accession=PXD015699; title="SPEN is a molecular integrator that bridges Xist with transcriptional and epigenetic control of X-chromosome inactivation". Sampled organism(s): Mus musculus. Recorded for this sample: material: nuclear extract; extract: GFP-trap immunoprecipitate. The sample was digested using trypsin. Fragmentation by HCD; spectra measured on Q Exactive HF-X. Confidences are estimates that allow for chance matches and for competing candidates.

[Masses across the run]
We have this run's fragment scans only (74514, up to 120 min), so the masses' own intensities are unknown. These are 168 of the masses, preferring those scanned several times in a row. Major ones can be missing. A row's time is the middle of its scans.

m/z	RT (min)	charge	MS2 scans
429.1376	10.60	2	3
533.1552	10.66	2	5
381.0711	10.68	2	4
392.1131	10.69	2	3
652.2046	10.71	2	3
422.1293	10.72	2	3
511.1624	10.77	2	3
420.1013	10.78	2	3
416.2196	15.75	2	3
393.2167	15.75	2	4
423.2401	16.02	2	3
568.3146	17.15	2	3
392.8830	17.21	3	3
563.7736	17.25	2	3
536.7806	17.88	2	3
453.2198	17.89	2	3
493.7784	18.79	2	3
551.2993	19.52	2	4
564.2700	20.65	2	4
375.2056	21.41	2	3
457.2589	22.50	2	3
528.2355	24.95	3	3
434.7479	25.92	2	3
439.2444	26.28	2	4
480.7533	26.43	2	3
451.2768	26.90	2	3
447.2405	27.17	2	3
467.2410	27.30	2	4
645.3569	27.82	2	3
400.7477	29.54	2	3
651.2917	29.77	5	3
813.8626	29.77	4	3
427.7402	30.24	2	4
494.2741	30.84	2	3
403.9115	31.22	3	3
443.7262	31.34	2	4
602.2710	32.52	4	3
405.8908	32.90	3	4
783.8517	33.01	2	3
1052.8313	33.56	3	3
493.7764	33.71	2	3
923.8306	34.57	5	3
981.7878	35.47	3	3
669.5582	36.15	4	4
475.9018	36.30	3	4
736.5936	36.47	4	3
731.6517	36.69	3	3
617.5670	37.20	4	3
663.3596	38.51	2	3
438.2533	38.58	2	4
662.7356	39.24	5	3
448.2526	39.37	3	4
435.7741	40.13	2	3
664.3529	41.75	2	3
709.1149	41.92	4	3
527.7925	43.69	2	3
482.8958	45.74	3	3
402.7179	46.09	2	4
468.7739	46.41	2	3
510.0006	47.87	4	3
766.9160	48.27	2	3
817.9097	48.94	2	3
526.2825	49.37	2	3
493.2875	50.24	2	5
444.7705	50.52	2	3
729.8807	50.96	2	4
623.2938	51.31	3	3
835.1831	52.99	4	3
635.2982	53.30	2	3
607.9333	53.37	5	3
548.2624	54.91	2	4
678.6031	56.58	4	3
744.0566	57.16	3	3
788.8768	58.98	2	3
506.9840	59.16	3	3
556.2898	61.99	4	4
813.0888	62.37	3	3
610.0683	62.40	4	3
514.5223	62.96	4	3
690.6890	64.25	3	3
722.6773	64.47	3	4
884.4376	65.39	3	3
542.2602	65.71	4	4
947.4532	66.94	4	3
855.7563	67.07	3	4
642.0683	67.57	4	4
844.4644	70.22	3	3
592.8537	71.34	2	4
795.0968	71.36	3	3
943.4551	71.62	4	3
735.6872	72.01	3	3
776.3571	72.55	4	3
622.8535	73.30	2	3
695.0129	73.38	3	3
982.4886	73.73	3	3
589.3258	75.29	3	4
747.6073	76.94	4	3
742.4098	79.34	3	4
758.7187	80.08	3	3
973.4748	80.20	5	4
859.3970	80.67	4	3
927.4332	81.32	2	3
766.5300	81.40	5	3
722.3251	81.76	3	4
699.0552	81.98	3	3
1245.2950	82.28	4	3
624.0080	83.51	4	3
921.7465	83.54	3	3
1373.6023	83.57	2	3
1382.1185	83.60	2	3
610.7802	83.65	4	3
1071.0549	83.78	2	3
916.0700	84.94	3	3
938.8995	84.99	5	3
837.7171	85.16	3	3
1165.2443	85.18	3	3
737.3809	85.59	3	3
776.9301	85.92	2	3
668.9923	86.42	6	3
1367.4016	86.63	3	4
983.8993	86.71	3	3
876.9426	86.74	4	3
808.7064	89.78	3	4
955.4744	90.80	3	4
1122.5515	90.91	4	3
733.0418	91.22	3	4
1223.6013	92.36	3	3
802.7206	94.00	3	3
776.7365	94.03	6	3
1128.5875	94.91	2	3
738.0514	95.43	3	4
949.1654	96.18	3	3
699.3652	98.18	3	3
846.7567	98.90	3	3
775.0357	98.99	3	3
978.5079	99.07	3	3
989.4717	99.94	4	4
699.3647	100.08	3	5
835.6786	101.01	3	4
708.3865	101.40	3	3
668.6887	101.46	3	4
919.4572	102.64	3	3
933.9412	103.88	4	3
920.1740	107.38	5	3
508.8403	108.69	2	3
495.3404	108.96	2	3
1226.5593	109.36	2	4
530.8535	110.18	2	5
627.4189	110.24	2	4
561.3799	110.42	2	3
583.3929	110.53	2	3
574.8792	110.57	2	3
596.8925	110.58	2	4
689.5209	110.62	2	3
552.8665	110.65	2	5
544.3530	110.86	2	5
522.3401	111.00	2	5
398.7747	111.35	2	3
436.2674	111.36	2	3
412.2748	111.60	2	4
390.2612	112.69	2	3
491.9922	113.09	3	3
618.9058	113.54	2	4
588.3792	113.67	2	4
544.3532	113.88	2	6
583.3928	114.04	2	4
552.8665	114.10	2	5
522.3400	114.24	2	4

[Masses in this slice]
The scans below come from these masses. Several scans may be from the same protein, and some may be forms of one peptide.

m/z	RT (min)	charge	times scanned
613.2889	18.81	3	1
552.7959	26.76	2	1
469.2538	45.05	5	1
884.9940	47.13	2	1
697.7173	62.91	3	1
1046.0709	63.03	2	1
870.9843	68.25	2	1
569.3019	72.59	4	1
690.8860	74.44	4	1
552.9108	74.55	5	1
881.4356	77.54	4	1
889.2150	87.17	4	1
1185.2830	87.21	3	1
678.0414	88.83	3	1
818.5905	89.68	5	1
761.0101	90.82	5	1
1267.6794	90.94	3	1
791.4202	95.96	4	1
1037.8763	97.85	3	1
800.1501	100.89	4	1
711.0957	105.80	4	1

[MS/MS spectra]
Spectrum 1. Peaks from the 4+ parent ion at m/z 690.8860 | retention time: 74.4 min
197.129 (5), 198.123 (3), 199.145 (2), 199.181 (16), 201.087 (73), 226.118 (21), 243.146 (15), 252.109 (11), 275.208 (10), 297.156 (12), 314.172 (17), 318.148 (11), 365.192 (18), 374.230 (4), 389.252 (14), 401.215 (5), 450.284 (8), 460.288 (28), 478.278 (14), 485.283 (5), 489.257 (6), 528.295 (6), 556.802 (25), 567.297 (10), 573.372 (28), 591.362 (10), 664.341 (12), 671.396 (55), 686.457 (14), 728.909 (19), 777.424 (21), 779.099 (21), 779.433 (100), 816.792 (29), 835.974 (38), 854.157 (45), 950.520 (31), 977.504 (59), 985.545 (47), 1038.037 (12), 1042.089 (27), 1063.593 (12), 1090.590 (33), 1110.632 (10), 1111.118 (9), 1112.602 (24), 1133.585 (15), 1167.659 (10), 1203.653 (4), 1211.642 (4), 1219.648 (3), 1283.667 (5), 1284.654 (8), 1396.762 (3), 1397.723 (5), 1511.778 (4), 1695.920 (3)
Matched peaks: y2 +KK = 275.208 | y3 +N = 389.252 | y4 +A = 460.288 | y5 +L = 573.372 | y6 +L = 686.457 | y11++ = 671.396 | y12++ +D = 728.909 | y13++ +T = 779.433 | y14++ +L = 835.974 | y17++ +ADL = 985.545 | y18++ +L = 1042.089 | y19++ +H = 1110.632 | y22+++ +IIN = 854.157 | b2 +AE = 201.087 | b3 +I = 314.172 | b9 = 977.504 | b9++ = 489.257 | b10 +L = 1090.590 | b18++ = 1038.037 | NK internal = 243.146 | NH internal = 252.109 | INH internal = 365.192 | IINH internal = 478.278
Possible identities:
* AEIINHLADLLTDQREEILLANKK [confident, 99%]
Protein: Delta-1-pyrroline-5-carboxylate synthase (Aldh18a1, Q9Z110)

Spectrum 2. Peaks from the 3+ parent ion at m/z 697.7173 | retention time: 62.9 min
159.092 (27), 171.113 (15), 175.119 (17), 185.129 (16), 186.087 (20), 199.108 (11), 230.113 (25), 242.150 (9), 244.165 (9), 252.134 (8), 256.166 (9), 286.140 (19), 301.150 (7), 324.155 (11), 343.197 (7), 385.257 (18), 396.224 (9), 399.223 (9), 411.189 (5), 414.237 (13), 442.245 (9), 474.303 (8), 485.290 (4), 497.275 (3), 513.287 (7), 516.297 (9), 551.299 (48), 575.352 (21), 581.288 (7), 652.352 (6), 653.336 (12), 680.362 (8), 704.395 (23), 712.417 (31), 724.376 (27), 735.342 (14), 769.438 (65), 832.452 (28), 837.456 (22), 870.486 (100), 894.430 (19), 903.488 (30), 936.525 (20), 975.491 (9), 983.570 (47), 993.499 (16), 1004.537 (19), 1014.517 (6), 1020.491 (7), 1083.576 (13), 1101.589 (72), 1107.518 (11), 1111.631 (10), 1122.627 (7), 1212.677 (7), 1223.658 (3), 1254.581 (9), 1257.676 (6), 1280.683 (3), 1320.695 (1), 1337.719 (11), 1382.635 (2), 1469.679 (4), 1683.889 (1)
Matched peaks: y2 +PK = 244.165 | y6 = 653.336 | y7 +A = 724.376 | y8 +I = 837.456 | y9 +V = 936.525 | y11 +SV = 1122.627 | y13 +GT = 1280.683 | y14 +G = 1337.719 | b3 +AAL = 256.166 | b4 +W = 442.245 | b5 +A = 513.287 | y14-NH3 = 1320.695 | a5 = 485.290 | imm. W = 159.092
Possible identities:
* AALWALQGGTSVVIANGTHPK [confident, 98%]
Protein: Delta-1-pyrroline-5-carboxylate synthase (Aldh18a1, Q9Z110)

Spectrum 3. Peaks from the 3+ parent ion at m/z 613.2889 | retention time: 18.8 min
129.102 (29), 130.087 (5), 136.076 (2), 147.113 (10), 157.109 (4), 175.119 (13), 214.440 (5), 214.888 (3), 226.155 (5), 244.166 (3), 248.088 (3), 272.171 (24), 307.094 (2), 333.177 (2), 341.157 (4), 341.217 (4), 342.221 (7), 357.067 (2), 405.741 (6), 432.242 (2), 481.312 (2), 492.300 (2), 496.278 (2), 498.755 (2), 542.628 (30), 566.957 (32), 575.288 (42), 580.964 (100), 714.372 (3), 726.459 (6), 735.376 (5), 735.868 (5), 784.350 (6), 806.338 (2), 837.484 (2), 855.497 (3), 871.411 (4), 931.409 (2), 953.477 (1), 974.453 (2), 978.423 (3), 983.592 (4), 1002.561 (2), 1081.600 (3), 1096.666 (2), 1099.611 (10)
Matched peaks: no ion series assigned
Possible identities: not identified

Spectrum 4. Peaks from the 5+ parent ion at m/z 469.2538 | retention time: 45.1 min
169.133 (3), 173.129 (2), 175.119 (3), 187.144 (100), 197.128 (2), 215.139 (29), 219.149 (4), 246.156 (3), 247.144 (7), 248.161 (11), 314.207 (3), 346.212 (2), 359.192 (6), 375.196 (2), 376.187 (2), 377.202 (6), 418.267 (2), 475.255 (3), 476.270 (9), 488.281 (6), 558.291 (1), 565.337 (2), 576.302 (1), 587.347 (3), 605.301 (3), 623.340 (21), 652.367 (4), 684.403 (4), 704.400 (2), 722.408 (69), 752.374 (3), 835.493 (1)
Matched peaks: y1 +R = 175.119 | y2 +A = 246.156 | y3 +E = 375.196 | y4 +L = 488.281 | y5 +V = 587.347 | y6 +P = 684.403
Possible identities:
* QALHSGQNHLKEMAIPVLEAR [fairly confident, 90%]
Protein: Delta-1-pyrroline-5-carboxylate synthase (Aldh18a1, Q9Z110)
Probable co-eluting peptide: TIVFVETK/2 at m/z 468.77, with b2 = 215.139 | y2 = 248.161 | b3 = 314.207 | y3 = 377.202 | y4 = 476.270 | y5 = 623.340 | y6 = 722.408 | y7 = 835.493

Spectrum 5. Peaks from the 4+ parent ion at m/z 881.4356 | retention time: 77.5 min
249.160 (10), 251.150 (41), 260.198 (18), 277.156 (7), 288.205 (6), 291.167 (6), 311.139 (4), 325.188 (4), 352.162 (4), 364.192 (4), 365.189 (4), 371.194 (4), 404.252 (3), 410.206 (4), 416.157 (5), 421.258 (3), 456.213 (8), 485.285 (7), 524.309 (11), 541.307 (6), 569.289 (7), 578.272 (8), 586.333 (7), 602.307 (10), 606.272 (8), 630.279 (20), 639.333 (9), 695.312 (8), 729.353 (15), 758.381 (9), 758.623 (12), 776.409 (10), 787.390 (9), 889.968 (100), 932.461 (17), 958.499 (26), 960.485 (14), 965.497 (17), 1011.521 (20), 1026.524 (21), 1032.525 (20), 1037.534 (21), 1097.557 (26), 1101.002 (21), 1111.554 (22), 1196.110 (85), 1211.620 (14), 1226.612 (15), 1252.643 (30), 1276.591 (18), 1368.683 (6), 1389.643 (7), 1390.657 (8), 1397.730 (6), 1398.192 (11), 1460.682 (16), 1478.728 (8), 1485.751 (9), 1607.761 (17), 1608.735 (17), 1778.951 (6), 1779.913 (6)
Matched peaks: y2 +LK = 260.198 | y4 +YT = 524.309 | y5 +D = 639.333 | y9 = 1026.524 | y10 +A = 1097.557 | y16 = 1778.951 | y16++ = 889.968 | y17++ +H = 958.499 | b5 = 630.279 | b6 +V = 729.353 | b12 = 1389.643 | b12++ = 695.312 | b13 +A = 1460.682 | b14 +F = 1607.761 | b10-H2O++ = 578.272 | DHV internal = 352.162 | EQI internal = 371.194 | YDH internal = 416.157 | PTEQ internal = 456.213 | b12 13C = 1390.657
Possible identities:
* TLYDHVDEVTCLAFHPTEQILASGSRDYTLK [fairly confident, 90%]
Protein: Cleavage stimulation factor subunit 1 (Cstf1, Q99LC2)

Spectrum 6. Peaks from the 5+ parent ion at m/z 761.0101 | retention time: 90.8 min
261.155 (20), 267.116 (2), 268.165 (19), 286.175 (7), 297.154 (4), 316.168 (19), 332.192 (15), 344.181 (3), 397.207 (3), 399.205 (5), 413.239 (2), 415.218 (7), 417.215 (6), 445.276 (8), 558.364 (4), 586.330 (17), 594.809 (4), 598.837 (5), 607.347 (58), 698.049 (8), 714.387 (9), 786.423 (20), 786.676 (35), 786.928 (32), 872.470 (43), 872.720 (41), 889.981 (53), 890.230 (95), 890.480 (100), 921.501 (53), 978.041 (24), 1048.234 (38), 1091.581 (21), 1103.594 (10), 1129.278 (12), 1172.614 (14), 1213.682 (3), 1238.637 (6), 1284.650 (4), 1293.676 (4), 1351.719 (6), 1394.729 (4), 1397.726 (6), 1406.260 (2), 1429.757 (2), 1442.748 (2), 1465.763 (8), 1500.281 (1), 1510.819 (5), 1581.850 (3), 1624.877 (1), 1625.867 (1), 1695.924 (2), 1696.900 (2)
Matched peaks: y2 +NK = 261.155 | y3 +A = 332.192 | y4 +L = 445.276 | y5 +L = 558.364 | y10 = 1213.682 | y10++ = 607.347 | y12 +TD = 1429.757 | y16++ = 921.501 | y17++ +L = 978.041 | y18+++ +H = 698.049 | y19++ +N = 1103.594 | y27+++ = 1048.234 | b3 +MLA = 316.168 | b4 +T = 417.215 | y10-NH3++ = 598.837 | b4-H2O = 399.205 | LAT-H2O internal = 268.165 | LAT internal = 286.175 | TLE internal = 344.181 | LADL internal = 413.239 | ATLE internal = 415.218
Possible identities:
* MLATLEPEQRAEIINHLADLLTDQREEILLANK [fairly confident, 90%]
Protein: Delta-1-pyrroline-5-carboxylate synthase (Aldh18a1, Q9Z110)

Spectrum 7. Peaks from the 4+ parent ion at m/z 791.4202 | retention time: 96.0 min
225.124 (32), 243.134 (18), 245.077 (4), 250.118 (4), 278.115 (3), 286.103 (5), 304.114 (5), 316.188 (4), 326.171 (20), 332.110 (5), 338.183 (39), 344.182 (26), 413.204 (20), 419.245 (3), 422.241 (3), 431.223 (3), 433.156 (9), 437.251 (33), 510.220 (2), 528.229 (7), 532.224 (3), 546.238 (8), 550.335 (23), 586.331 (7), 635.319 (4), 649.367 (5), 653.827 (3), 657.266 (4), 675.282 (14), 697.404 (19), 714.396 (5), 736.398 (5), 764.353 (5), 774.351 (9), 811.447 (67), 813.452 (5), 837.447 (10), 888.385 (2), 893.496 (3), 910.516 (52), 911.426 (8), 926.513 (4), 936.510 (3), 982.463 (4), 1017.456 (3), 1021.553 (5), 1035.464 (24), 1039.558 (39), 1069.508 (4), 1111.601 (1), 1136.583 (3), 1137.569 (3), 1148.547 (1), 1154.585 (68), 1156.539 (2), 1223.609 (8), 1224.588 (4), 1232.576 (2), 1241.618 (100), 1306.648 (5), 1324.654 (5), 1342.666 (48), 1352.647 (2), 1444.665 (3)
Matched peaks: y4 = 422.241 | y7 +GAV = 649.367 | y8 +S = 736.398 | y9 +T = 837.447 | y10 +V = 936.510 | b17++ = 926.513
Possible identities:
* LASIVEQVSVLQNQGREMMLVTSGAVAFGK [tentative, 60%]
Protein: Delta-1-pyrroline-5-carboxylate synthase (Aldh18a1, Q9Z110), if the peptide is right

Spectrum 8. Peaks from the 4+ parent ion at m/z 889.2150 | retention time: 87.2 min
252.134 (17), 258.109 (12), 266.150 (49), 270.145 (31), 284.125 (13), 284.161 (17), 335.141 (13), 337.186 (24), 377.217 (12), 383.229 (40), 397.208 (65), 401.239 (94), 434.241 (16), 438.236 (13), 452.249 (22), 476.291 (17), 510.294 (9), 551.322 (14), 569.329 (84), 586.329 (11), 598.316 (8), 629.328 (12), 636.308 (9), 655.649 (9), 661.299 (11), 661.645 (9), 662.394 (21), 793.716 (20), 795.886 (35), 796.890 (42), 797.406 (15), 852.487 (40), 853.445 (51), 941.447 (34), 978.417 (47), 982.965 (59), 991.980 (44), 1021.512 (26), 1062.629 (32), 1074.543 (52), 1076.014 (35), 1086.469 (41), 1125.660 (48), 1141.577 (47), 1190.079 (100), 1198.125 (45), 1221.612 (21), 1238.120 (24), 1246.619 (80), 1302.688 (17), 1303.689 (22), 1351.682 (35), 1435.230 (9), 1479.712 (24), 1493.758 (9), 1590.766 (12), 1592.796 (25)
Matched peaks: y4 = 401.239 | y6 +PA = 569.329 | y9 +PSV = 852.487 | y11 +PL = 1062.629 | b16++ = 941.447 | b17++ +T = 991.980 | b17+++ = 661.645 | b19++ +PA = 1076.014 | b21++ +LD = 1190.079 | b21+++ = 793.716 | b22++ +L = 1246.619 | b24++ +PL = 1351.682 | b32+++ = 1141.577 | y4-H2O = 383.229 | y6-H2O = 551.322 | b13-H2O++ = 796.890 | b17-H2O++ = 982.965 | b22-NH3++ = 1238.120 | b24-H3PO4++ = 1302.688 | b26-NH3++ = 1435.230 | TPA-H2O internal = 252.134 | EQ internal = 258.109 | PAP internal = 266.150 | TPA internal = 270.145 | PSV internal = 284.161 | PAPA internal = 337.186 | PALD internal = 397.208 | PAPAT internal = 438.236 | PSVPA internal = 452.249 | PALDL internal = 510.294
Possible identities:
* LEQLDHRKPS[Phospho]PTQAAETPALDLPLPSVPAPATL [tentative, 60%]
* LEQLDHRKPSPT[Phospho]QAAETPALDLPLPSVPAPATL [doubtful, 5%]
Positional isomers that this scan does not fully resolve.
Protein: Negative elongation factor B (Nelfb, Q8C4Y3), if the peptide is right

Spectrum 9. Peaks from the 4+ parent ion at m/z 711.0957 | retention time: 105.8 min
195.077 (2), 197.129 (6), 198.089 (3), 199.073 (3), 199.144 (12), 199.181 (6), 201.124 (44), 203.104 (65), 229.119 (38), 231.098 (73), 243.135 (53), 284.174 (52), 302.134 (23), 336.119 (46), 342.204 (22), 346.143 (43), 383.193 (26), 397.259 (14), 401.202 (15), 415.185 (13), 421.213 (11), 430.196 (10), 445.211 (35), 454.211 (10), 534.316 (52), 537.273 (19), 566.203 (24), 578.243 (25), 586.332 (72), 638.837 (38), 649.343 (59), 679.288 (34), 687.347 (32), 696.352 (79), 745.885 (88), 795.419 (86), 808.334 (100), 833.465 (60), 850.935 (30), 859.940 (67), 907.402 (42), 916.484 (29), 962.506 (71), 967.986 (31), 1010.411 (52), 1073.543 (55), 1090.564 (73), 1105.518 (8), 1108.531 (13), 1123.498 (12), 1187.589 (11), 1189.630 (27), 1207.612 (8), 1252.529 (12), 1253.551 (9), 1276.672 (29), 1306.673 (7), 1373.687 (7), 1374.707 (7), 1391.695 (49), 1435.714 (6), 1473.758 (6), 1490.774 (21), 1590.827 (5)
Matched peaks: y2 +HK = 284.174 | y3 +I = 397.259 | y4 +H = 534.316 | y5 +D = 649.343 | y7 +AI = 833.465 | y8 +E = 962.506 | y9 +Q = 1090.564 | y10 +V = 1189.630 | y11 +S = 1276.672 | y11++ = 638.837 | y12 +D = 1391.695 | y12++ = 696.352 | y13 +V = 1490.774 | y13++ = 745.885 | y14++ +V = 795.419 | y15++ +E = 859.940 | y16++ +I = 916.484 | y17++ +C = 967.986 | b2 +TE = 231.098 | b5 +YGD = 566.203 | b6 +L = 679.288 | b7 +E = 808.334 | b8 +V = 907.402 | b9 +C = 1010.411 | b10 +I = 1123.498 | b11 +E = 1252.529 | y9-NH3 = 1073.543 | y9-NH3++ = 537.273 | y12-H2O = 1373.687 | y12-H2O++ = 687.347 | y15-H2O++ = 850.935 | y21-NH3++ = 1187.589 | a2 = 203.104 | VV internal = 199.144 | DL-CO internal = 201.124 | DL internal = 229.119 | LE internal = 243.135 | VDS internal = 302.134 | YGD internal = 336.119 | LEV internal = 342.204 | CIE internal = 346.143 | VVDS internal = 401.202 | GDLE internal = 415.185 | DSVQ internal = 430.196 | LEVC internal = 445.211
Possible identities:
* TEYGDLEVCIEVVDSVQEAIDHIHK [confident, 99%]
Protein: Delta-1-pyrroline-5-carboxylate synthase (Aldh18a1, Q9Z110)

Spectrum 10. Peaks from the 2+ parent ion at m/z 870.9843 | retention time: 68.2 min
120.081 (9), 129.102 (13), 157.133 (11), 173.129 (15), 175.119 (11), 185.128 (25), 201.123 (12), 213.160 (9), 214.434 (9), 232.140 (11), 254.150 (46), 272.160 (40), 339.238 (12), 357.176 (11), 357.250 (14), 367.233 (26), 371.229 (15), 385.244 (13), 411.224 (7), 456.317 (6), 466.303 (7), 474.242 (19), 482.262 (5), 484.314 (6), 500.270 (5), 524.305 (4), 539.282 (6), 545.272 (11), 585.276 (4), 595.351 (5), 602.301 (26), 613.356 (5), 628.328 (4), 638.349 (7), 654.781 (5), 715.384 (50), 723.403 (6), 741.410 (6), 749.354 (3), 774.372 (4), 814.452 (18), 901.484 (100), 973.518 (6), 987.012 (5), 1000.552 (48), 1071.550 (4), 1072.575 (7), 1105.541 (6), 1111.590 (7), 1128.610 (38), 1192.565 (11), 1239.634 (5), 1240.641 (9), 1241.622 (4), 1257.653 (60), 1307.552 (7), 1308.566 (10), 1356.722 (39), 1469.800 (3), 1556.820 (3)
Matched peaks: y1 +R = 175.119 | y2 +G = 232.140 | y4 +NQ = 474.242 | y5 +Q = 602.301 | y6 +L = 715.384 | y7 +V = 814.452 | y8 +S = 901.484 | y9 +V = 1000.552 | y10 +Q = 1128.610 | y11 +E = 1257.653 | y12 +V = 1356.722 | y13 +I = 1469.800 | b2 +LA = 185.128 | b3 +S = 272.160 | b4 +I = 385.244 | b5 +V = 484.314 | b6 +E = 613.356 | b7 +Q = 741.410 | y5-NH3 = 585.276 | y10-NH3 = 1111.590 | y11-H2O = 1239.634 | b3-H2O = 254.150 | b4-H2O = 367.233 | b5-H2O = 466.303 | b7-H2O = 723.403 | a2 = 157.133 | a4 = 357.250 | a5 = 456.317 | SI-CO internal = 173.129 | SI internal = 201.123 | IV internal = 213.160 | VEQ internal = 357.176 | ASIV internal = 371.229
Possible identities:
* LASIVEQVSVLQNQGR [confident, 99%]
Protein: Delta-1-pyrroline-5-carboxylate synthase (Aldh18a1, Q9Z110)

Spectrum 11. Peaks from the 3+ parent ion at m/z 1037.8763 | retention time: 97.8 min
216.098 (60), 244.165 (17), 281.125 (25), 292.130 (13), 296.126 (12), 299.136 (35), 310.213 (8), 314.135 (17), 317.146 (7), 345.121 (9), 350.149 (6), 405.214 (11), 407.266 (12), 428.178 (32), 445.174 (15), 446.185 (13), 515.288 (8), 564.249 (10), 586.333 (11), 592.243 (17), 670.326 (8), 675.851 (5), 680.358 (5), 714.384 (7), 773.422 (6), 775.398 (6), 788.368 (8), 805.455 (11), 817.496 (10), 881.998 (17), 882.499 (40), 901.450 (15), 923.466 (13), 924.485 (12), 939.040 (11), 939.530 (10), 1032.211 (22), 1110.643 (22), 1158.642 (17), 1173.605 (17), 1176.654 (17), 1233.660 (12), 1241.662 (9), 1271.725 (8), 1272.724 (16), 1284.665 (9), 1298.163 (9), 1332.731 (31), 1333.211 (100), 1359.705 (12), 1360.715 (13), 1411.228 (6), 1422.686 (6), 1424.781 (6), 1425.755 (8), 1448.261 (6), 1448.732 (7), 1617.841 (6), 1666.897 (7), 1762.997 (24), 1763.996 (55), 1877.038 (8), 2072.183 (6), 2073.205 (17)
Matched peaks: y2 +PK = 244.165 | y5 +SPS = 515.288 | y8 +NFF = 923.466 | y10 +LH = 1173.605 | y12 +SV = 1359.705 | y12++ = 680.358 | b2 +QY = 292.130 | b3 +I = 405.214 | precursor-NH3+++ = 1032.211 | y12 13C = 1360.715
Possible identities:
* QYILEKESALFSTELSVLHNFFSPSPK [fairly confident, 90%]
Protein: Negative elongation factor B (Nelfb, Q8C4Y3)

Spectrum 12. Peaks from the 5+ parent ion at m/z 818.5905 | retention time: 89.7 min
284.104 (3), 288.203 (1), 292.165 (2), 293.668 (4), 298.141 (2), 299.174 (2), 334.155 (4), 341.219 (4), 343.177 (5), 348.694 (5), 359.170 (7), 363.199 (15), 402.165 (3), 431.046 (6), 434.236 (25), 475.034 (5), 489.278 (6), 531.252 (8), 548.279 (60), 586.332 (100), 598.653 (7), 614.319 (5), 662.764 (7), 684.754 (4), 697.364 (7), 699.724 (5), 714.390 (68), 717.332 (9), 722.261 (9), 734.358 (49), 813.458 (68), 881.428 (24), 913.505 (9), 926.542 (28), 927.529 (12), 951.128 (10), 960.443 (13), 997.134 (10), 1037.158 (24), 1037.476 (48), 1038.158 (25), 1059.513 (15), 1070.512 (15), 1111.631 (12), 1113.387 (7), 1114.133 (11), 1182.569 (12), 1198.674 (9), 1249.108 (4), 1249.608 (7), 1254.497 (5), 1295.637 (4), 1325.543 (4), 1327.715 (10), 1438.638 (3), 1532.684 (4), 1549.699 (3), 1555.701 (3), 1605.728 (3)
Matched peaks: y3 +STR = 363.199 | y4 +A = 434.236 | y5 +N = 548.279 | y6 +W = 734.358 | y7 +F = 881.428 | b9 = 960.443 | b10 +V = 1059.513 | b14 = 1532.684 | b22++ = 1249.108 | y5-NH3 = 531.252 | y6-NH3 = 717.332 | y6-NH3++ = 359.170 | y13-NH3 = 1438.638 | b22++ 13C = 1249.608
Possible identities:
* YGSSHTDVIVTENEKTAEFFLQHVDSACVFWNASTR [fairly confident, 90%]
Protein: Delta-1-pyrroline-5-carboxylate synthase (Aldh18a1, Q9Z110)

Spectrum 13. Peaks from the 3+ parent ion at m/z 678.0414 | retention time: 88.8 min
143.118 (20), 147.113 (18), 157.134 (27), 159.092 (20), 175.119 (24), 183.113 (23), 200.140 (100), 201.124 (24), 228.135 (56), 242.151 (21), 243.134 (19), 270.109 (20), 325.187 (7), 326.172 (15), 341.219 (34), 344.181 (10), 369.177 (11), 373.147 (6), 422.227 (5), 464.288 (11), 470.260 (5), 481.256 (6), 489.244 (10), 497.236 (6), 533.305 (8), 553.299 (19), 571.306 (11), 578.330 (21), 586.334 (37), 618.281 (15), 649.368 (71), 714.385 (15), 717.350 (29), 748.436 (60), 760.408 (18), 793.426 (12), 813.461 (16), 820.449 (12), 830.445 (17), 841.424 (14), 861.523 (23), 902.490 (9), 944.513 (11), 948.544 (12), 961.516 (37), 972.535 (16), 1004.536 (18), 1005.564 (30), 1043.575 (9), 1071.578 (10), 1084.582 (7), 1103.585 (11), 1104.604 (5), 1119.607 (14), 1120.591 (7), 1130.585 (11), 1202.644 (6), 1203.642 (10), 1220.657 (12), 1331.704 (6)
Matched peaks: y1 +K = 147.113 | y4 +GFL = 464.288 | y5 +N = 578.330 | y6 +A = 649.368 | y6++ = 325.187 | y7 +V = 748.436 | y8 +L = 861.523 | y9 +S = 948.544 | y10 +G = 1005.564 | y11 +N = 1119.607 | y12 +T = 1220.657 | b2 +NL = 228.135 | b3 +I = 341.219 | b4 +E = 470.260 | b5 +T = 571.306 | b10 = 1084.582 | y12-H2O = 1202.644 | y12-NH3 = 1203.642 | y13-NH3 = 1331.704 | b5-H2O = 553.299 | a2 = 200.140 | SL-H2O internal = 183.113 | SL internal = 201.124 | IQ internal = 242.151 | IE internal = 243.134 | IET-H2O internal = 326.172 | IET internal = 344.181
Possible identities:
* NLIETIQTNGSLVANGFLK [confident, 99%]
Protein: Trifunctional purine biosynthetic protein adenosine-3 (Gart, Q64737)

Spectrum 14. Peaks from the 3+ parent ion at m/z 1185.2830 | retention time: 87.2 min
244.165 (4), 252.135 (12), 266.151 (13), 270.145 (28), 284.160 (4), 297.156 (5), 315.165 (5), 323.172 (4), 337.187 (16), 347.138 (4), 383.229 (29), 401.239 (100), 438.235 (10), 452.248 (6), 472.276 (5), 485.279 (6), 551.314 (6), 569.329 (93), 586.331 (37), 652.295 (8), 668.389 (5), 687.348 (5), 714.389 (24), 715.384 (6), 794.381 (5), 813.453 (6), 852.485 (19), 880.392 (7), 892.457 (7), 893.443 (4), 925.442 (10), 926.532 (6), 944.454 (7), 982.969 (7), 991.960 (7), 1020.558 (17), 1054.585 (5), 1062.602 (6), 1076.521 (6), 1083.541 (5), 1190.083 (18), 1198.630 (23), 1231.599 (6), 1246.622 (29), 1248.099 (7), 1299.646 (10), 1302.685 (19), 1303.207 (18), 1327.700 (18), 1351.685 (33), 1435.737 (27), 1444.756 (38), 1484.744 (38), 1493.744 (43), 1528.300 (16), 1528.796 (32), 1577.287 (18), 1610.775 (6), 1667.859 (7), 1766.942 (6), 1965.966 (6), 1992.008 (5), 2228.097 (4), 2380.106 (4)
Matched peaks: y4 = 401.239 | y5 +A = 472.276 | y6 +P = 569.329 | y7 +V = 668.389 | y9 +PS = 852.485 | y11 +PL = 1062.602 | b7 = 892.457 | b8 +K = 1020.558 | b13 = 1610.775 | b17++ = 991.960 | b21++ = 1190.083 | b22++ +L = 1246.622 | b24++ +PL = 1351.685 | b29++ = 1577.287 | y4-H2O = 383.229 | y6-H2O = 551.314 | b17-H2O++ = 982.969 | b24-H3PO4++ = 1302.685 | b27-NH3++ = 1484.744 | b29-H3PO4++ = 1528.300 | TPA-H2O internal = 252.135 | PAP internal = 266.151 | TPA internal = 270.145 | PSV internal = 284.160 | PAPA internal = 337.187 | PAPAT internal = 438.235 | PSVPA internal = 452.248 | b29-H3PO4++ 13C = 1528.796
Possible identities:
* LEQLDHRKPS[Phospho]PTQAAETPALDLPLPSVPAPATL [tentative, 40%]
* LEQLDHRKPSPTQAAET[Phospho]PALDLPLPSVPAPATL [doubtful, 30%]
Positional isomers that this scan does not fully resolve.
Protein: Negative elongation factor B (Nelfb, Q8C4Y3), if the peptide is right

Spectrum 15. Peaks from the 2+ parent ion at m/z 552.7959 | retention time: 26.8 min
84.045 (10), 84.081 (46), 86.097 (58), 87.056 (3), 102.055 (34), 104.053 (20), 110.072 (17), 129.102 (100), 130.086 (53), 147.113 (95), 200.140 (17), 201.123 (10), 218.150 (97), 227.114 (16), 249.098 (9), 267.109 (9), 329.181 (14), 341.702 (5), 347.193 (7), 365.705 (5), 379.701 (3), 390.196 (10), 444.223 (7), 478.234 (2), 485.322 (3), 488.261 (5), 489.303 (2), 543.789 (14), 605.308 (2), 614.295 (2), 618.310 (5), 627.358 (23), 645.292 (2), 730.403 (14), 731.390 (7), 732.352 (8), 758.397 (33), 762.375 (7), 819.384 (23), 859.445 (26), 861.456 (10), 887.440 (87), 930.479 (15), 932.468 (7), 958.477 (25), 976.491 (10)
Matched peaks: y1 +K = 147.113 | y2 +A = 218.150 | y3 +E = 347.193 | y4 +M = 478.234 | y8 = 762.375 | y9 +V = 861.456 | b7 = 627.358 | b8 +M = 758.397 | b8++ = 379.701 | b9 +E = 887.440 | b9++ = 444.223 | b10 +A = 958.477 | y1-H2O = 129.102 | y1-NH3 = 130.086 | y2-H2O = 200.140 | y2-NH3 = 201.123 | y3-H2O = 329.181 | b2-NH3 = 227.114 | a8 = 730.403 | a9 = 859.445 | a10 = 930.479 | precursor-H2O++ = 543.789 | imm. E-H2O = 84.045 | imm. K-NH3 = 84.081 | imm. L/I = 86.097 | imm. E = 102.055 | imm. M = 104.053
Possible identities:
* SRVGLGGMEAK [confident, 99%]
Protein: Delta-1-pyrroline-5-carboxylate synthase (Aldh18a1, Q9Z110)

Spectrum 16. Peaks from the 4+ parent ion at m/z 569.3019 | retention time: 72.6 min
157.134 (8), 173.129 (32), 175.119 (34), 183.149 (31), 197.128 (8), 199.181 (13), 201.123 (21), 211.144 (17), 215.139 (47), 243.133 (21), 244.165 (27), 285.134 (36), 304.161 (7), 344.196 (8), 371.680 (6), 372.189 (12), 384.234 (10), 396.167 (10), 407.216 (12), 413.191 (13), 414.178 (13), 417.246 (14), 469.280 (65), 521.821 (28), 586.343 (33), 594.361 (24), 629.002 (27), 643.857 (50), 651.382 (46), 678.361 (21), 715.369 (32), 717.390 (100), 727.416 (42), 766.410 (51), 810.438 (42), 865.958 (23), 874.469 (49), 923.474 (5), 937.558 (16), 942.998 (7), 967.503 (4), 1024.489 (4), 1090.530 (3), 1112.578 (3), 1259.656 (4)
Matched peaks: y1 +R = 175.119 | y2 +E = 304.161 | y3 +L = 417.246 | y8++ = 521.821 | y9++ +E = 586.343 | y10++ +D = 643.857 | y11++ +F = 717.390 | y13++ +SV = 810.438 | y14++ +Q = 874.469 | y15++ +H = 942.998 | y15+++ = 629.002 | b2 +LE = 243.133 | b6++ = 371.680 | y14-NH3++ = 865.958 | b3-H2O = 372.189 | a2 = 215.139 | FH internal = 285.134 | EFH-H2O internal = 396.167 | FHQ internal = 413.191 | EFH internal = 414.178
Possible identities:
* LEFHQSVFDELRDKLLER [confident, 99%]
Protein: Negative elongation factor B (Nelfb, Q8C4Y3)

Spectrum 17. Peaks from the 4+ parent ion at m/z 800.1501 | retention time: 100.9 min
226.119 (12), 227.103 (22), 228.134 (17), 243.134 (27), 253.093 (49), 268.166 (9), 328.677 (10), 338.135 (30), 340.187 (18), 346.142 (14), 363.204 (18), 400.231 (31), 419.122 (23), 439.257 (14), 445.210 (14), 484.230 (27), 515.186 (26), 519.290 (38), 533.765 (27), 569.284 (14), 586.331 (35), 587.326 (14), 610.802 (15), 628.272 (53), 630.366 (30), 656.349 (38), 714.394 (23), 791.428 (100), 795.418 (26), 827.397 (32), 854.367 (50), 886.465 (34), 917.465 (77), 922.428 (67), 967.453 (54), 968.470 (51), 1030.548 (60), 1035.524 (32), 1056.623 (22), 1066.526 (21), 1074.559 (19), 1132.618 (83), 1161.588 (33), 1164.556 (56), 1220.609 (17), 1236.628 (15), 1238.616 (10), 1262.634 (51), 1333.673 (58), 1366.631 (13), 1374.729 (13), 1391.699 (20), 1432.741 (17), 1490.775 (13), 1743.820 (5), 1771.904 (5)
Against scan 9, the neutral mass is about 356.22 Da heavier. The peaks in common include that scan's y12, y13 and y14++. Shifted by that mass: that scan's b2 to 587.326 (b5 here), b5 to 922.428 (b8 here), b6 to 1035.524 (b9 here), b7 to 1164.556 (b10 here), b9 to 1366.631 (b12 here).
Matched peaks: y12 = 1391.699 | y13 +V = 1490.775 | y14++ +V = 795.418 | b5 = 587.326 | b8 +YGD = 922.428 | b9 +L = 1035.524 | b10 +E = 1164.556 | b12 +VC = 1366.631
Possible identities:
* SLRTEYGDLEVCIEVVDSVQEAIDHIHK [fairly confident, 90%]
Protein: Delta-1-pyrroline-5-carboxylate synthase (Aldh18a1, Q9Z110)
Probable co-eluting peptide: HDFDLPELVATMLNFHGVSTR/3 at m/z 800.40, with b2 = 253.093 | y5 = 519.290 | b5 = 628.272 | y6 = 656.349 | b7 = 854.367 | y8 = 917.465 | b8 = 967.453 | y9 = 1030.548 | b9 = 1066.526 | y10 = 1161.588 | b11 = 1238.616 | y11 = 1262.634 | y12 = 1333.673 | y13 = 1432.741

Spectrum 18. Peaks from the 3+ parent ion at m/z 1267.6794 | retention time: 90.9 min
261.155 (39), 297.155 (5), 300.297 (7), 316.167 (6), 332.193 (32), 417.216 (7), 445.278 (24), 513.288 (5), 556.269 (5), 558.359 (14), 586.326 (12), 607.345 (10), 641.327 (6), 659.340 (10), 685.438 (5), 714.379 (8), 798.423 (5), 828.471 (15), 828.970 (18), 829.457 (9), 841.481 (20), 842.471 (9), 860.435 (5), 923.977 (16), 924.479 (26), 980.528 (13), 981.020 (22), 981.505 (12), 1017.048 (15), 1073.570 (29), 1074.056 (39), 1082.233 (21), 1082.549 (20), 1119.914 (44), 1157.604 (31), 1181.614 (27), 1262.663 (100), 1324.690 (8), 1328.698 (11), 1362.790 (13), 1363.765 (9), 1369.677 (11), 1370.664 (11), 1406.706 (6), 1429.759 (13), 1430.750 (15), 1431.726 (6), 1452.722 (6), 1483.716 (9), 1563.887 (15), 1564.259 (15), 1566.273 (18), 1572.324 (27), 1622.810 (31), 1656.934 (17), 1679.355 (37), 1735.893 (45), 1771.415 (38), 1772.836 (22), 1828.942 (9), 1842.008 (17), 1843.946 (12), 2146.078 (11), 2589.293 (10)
Same neutral mass as scan 6, in a different charge state and at about the same time. Recurring here: scan 6's b3, b4, y2, y3, y4, y5, y10++ and y12.
Matched peaks: y2 +NK = 261.155 | y3 +A = 332.193 | y4 +L = 445.278 | y5 +L = 558.359 | y10++ = 607.345 | y11 +D = 1328.698 | y12 +T = 1429.759 | y14++ +LL = 828.471 | y16 +AD = 1842.008 | b3 +MLA = 316.167 | b4 +T = 417.216 | b6 +LE = 659.340 | b12 = 1369.677 | b14++ +II = 798.423 | b16++ +NH = 923.977 | b17++ +L = 980.528 | b19 +AD = 2146.078 | b19++ = 1073.570 | b6-H2O = 641.327 | b16-H2O = 1828.942 | y14++ 13C = 828.970 | b16++ 13C = 924.479 | y12 13C = 1430.750
Possible identities:
* MLATLEPEQRAEIINHLADLLTDQREEILLANK [fairly confident, 90%]
Protein: Delta-1-pyrroline-5-carboxylate synthase (Aldh18a1, Q9Z110)

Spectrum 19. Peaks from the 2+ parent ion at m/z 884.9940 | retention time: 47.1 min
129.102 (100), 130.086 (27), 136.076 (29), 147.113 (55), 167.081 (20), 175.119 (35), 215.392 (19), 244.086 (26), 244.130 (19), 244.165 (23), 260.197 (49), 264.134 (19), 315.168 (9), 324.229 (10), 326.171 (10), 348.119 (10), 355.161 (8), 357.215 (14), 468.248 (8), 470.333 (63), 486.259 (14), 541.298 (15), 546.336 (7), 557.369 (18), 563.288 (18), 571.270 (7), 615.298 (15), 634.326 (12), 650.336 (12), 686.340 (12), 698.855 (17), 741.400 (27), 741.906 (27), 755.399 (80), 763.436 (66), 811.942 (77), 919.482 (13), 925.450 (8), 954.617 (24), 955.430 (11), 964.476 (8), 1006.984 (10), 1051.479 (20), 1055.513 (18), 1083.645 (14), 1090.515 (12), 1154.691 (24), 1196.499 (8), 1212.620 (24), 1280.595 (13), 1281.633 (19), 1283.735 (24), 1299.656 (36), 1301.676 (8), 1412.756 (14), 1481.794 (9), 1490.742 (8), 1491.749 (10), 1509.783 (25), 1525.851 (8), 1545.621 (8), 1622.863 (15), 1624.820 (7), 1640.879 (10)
Matched peaks: y1 +K = 147.113 | y2 +L = 260.197 | y4 +PL = 470.333 | y5 +S = 557.369 | y9 = 954.617 | y10 +E = 1083.645 | y11 +A = 1154.691 | y12 +E = 1283.735 | y13 +E = 1412.756 | y14 +L = 1525.851 | y14++ = 763.436 | y15 +D = 1640.879 | b2 +KD = 244.130 | b3 +L = 357.215 | b4 +E = 486.259 | b5 +E = 615.298 | b6 +A = 686.340 | b11 = 1212.620 | b12 +S = 1299.656 | b12++ = 650.336 | b13++ +P = 698.855 | b14 +L = 1509.783 | b14++ = 755.399 | b15 +L = 1622.863 | b15++ = 811.942 | y1-H2O = 129.102 | y1-NH3 = 130.086 | b4-H2O = 468.248 | b12-H2O = 1281.633 | a14 = 1481.794 | PLL internal = 324.229
Possible identities:
* KDLEEAEGRLASPLLK [confident, 99%]
Protein: Delta-1-pyrroline-5-carboxylate synthase (Aldh18a1, Q9Z110)

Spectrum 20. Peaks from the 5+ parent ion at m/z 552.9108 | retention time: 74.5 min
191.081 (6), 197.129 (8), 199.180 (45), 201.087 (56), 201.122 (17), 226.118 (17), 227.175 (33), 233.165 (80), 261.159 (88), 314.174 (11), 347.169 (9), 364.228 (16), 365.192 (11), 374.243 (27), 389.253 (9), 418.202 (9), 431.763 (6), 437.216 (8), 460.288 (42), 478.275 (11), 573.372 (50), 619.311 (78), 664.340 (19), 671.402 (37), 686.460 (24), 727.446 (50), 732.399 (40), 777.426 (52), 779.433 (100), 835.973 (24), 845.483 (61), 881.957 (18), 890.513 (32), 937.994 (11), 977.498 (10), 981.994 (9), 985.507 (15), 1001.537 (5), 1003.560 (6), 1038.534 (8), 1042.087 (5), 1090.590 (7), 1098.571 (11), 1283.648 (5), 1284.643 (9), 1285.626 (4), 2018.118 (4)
The same neutral mass as scan 1, in a different charge state and at about the same time. Recurring here: that scan's y3, y4, y5, y6, y11++, y13++, y14++ and y18++.
Matched peaks: y3 +NKK = 389.253 | y4 +A = 460.288 | y5 +L = 573.372 | y6 +L = 686.460 | y11++ = 671.402 | y13++ +TD = 779.433 | y14++ +L = 835.973 | y18++ = 1042.087 | b2 +AE = 201.087 | b3 +I = 314.174 | b9 = 977.498 | b10 +L = 1090.590 | INH internal = 365.192 | HLAD internal = 437.216 | IINH internal = 478.275
Possible identities:
* AEIINHLADLLTDQREEILLANKK [fairly confident, 90%]
Protein: Delta-1-pyrroline-5-carboxylate synthase (Aldh18a1, Q9Z110)

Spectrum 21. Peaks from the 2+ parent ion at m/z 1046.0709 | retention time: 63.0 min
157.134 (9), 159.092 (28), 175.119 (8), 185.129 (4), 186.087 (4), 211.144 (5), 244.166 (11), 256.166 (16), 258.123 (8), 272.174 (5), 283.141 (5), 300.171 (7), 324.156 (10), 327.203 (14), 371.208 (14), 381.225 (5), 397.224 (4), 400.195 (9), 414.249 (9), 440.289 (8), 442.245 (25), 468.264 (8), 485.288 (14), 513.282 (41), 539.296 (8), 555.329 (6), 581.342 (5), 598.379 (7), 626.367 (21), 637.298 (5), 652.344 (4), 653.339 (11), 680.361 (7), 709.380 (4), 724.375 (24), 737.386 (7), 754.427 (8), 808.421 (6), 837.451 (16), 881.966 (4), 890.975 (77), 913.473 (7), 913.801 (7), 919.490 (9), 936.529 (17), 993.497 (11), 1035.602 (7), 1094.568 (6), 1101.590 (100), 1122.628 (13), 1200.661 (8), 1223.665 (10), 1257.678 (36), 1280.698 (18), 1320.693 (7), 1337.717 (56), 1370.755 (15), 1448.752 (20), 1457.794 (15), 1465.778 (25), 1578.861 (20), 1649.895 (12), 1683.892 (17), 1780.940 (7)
The same neutral mass as scan 2, at another charge and at about the same time. Shared peaks include that scan's y2, y6, y7, y8, y9, y11, y13 and y14.
Matched peaks: y2 +PK = 244.166 | y3 +H = 381.225 | y5 +GT = 539.296 | y6 +N = 653.339 | y7 +A = 724.375 | y8 +I = 837.451 | y9 +V = 936.529 | y10 +V = 1035.602 | y11 +S = 1122.628 | y12 +T = 1223.665 | y13 +G = 1280.698 | y14 +G = 1337.717 | y15 +Q = 1465.778 | y16 +L = 1578.861 | y17 +A = 1649.895 | b3 +AAL = 256.166 | b4 +W = 442.245 | b5 +A = 513.282 | b6 +L = 626.367 | b7 +Q = 754.427 | y14-NH3 = 1320.693 | y15-NH3 = 1448.752 | a4 = 414.249 | a5 = 485.288 | AL-CO internal = 157.134 | AL internal = 185.129 | QG internal = 186.087 | WA internal = 258.123 | LW-CO internal = 272.174 | LW internal = 300.171 | ALW internal = 371.208 | imm. W = 159.092
Possible identities:
* AALWALQGGTSVVIANGTHPK [confident, 99%]
Protein: Delta-1-pyrroline-5-carboxylate synthase (Aldh18a1, Q9Z110)

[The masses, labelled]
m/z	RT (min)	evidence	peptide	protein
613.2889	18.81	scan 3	unknown	-
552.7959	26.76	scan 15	SRVGLGGMEAK	Aldh18a1
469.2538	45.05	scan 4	QALHSGQNHLKEMAIPVLEAR	Aldh18a1
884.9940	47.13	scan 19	KDLEEAEGRLASPLLK	Aldh18a1
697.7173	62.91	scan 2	AALWALQGGTSVVIANGTHPK	Aldh18a1
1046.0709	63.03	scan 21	AALWALQGGTSVVIANGTHPK	Aldh18a1
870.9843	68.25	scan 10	LASIVEQVSVLQNQGR	Aldh18a1
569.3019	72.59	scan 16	LEFHQSVFDELRDKLLER	Nelfb
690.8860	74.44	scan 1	AEIINHLADLLTDQREEILLANKK	Aldh18a1
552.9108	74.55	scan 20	AEIINHLADLLTDQREEILLANKK	Aldh18a1
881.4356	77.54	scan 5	TLYDHVDEVTCLAFHPTEQILASGSRDYTLK	Cstf1
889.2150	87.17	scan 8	LEQLDHRKPS[Phospho]PTQAAETPALDLPLPSVPAPATL (uncertain)	Nelfb, if the peptide is right
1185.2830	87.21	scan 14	LEQLDHRKPS[Phospho]PTQAAETPALDLPLPSVPAPATL (only a guess)	Nelfb, if the peptide is right
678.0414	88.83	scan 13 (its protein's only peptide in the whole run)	NLIETIQTNGSLVANGFLK	Gart (rests on one peptide)
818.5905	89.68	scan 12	YGSSHTDVIVTENEKTAEFFLQHVDSACVFWNASTR	Aldh18a1
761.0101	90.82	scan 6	MLATLEPEQRAEIINHLADLLTDQREEILLANK	Aldh18a1
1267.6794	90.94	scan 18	MLATLEPEQRAEIINHLADLLTDQREEILLANK	Aldh18a1
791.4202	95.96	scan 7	LASIVEQVSVLQNQGREMMLVTSGAVAFGK (uncertain)	Aldh18a1, if the peptide is right
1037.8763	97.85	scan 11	QYILEKESALFSTELSVLHNFFSPSPK	Nelfb
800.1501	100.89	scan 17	SLRTEYGDLEVCIEVVDSVQEAIDHIHK	Aldh18a1
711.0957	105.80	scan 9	TEYGDLEVCIEVVDSVQEAIDHIHK	Aldh18a1

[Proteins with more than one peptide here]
- Scans 1, 2, 4, 6, 9, 10, 12, 15, 17, 18, 19, 20 and 21: 10 peptides of Delta-1-pyrroline-5-carboxylate synthase (Aldh18a1, Q9Z110). These scans cover residues 95-110, 139-159, 301-311, 314-334, 376-424 and 663-726 of its 795 residues. Scan 7 may belong here too.
- Scans 11 and 16: 2 peptides of Negative elongation factor B (Nelfb, Q8C4Y3). These scans cover residues 59-76 and 167-193 of its 580 residues. Scans 8 and 14 may belong here too.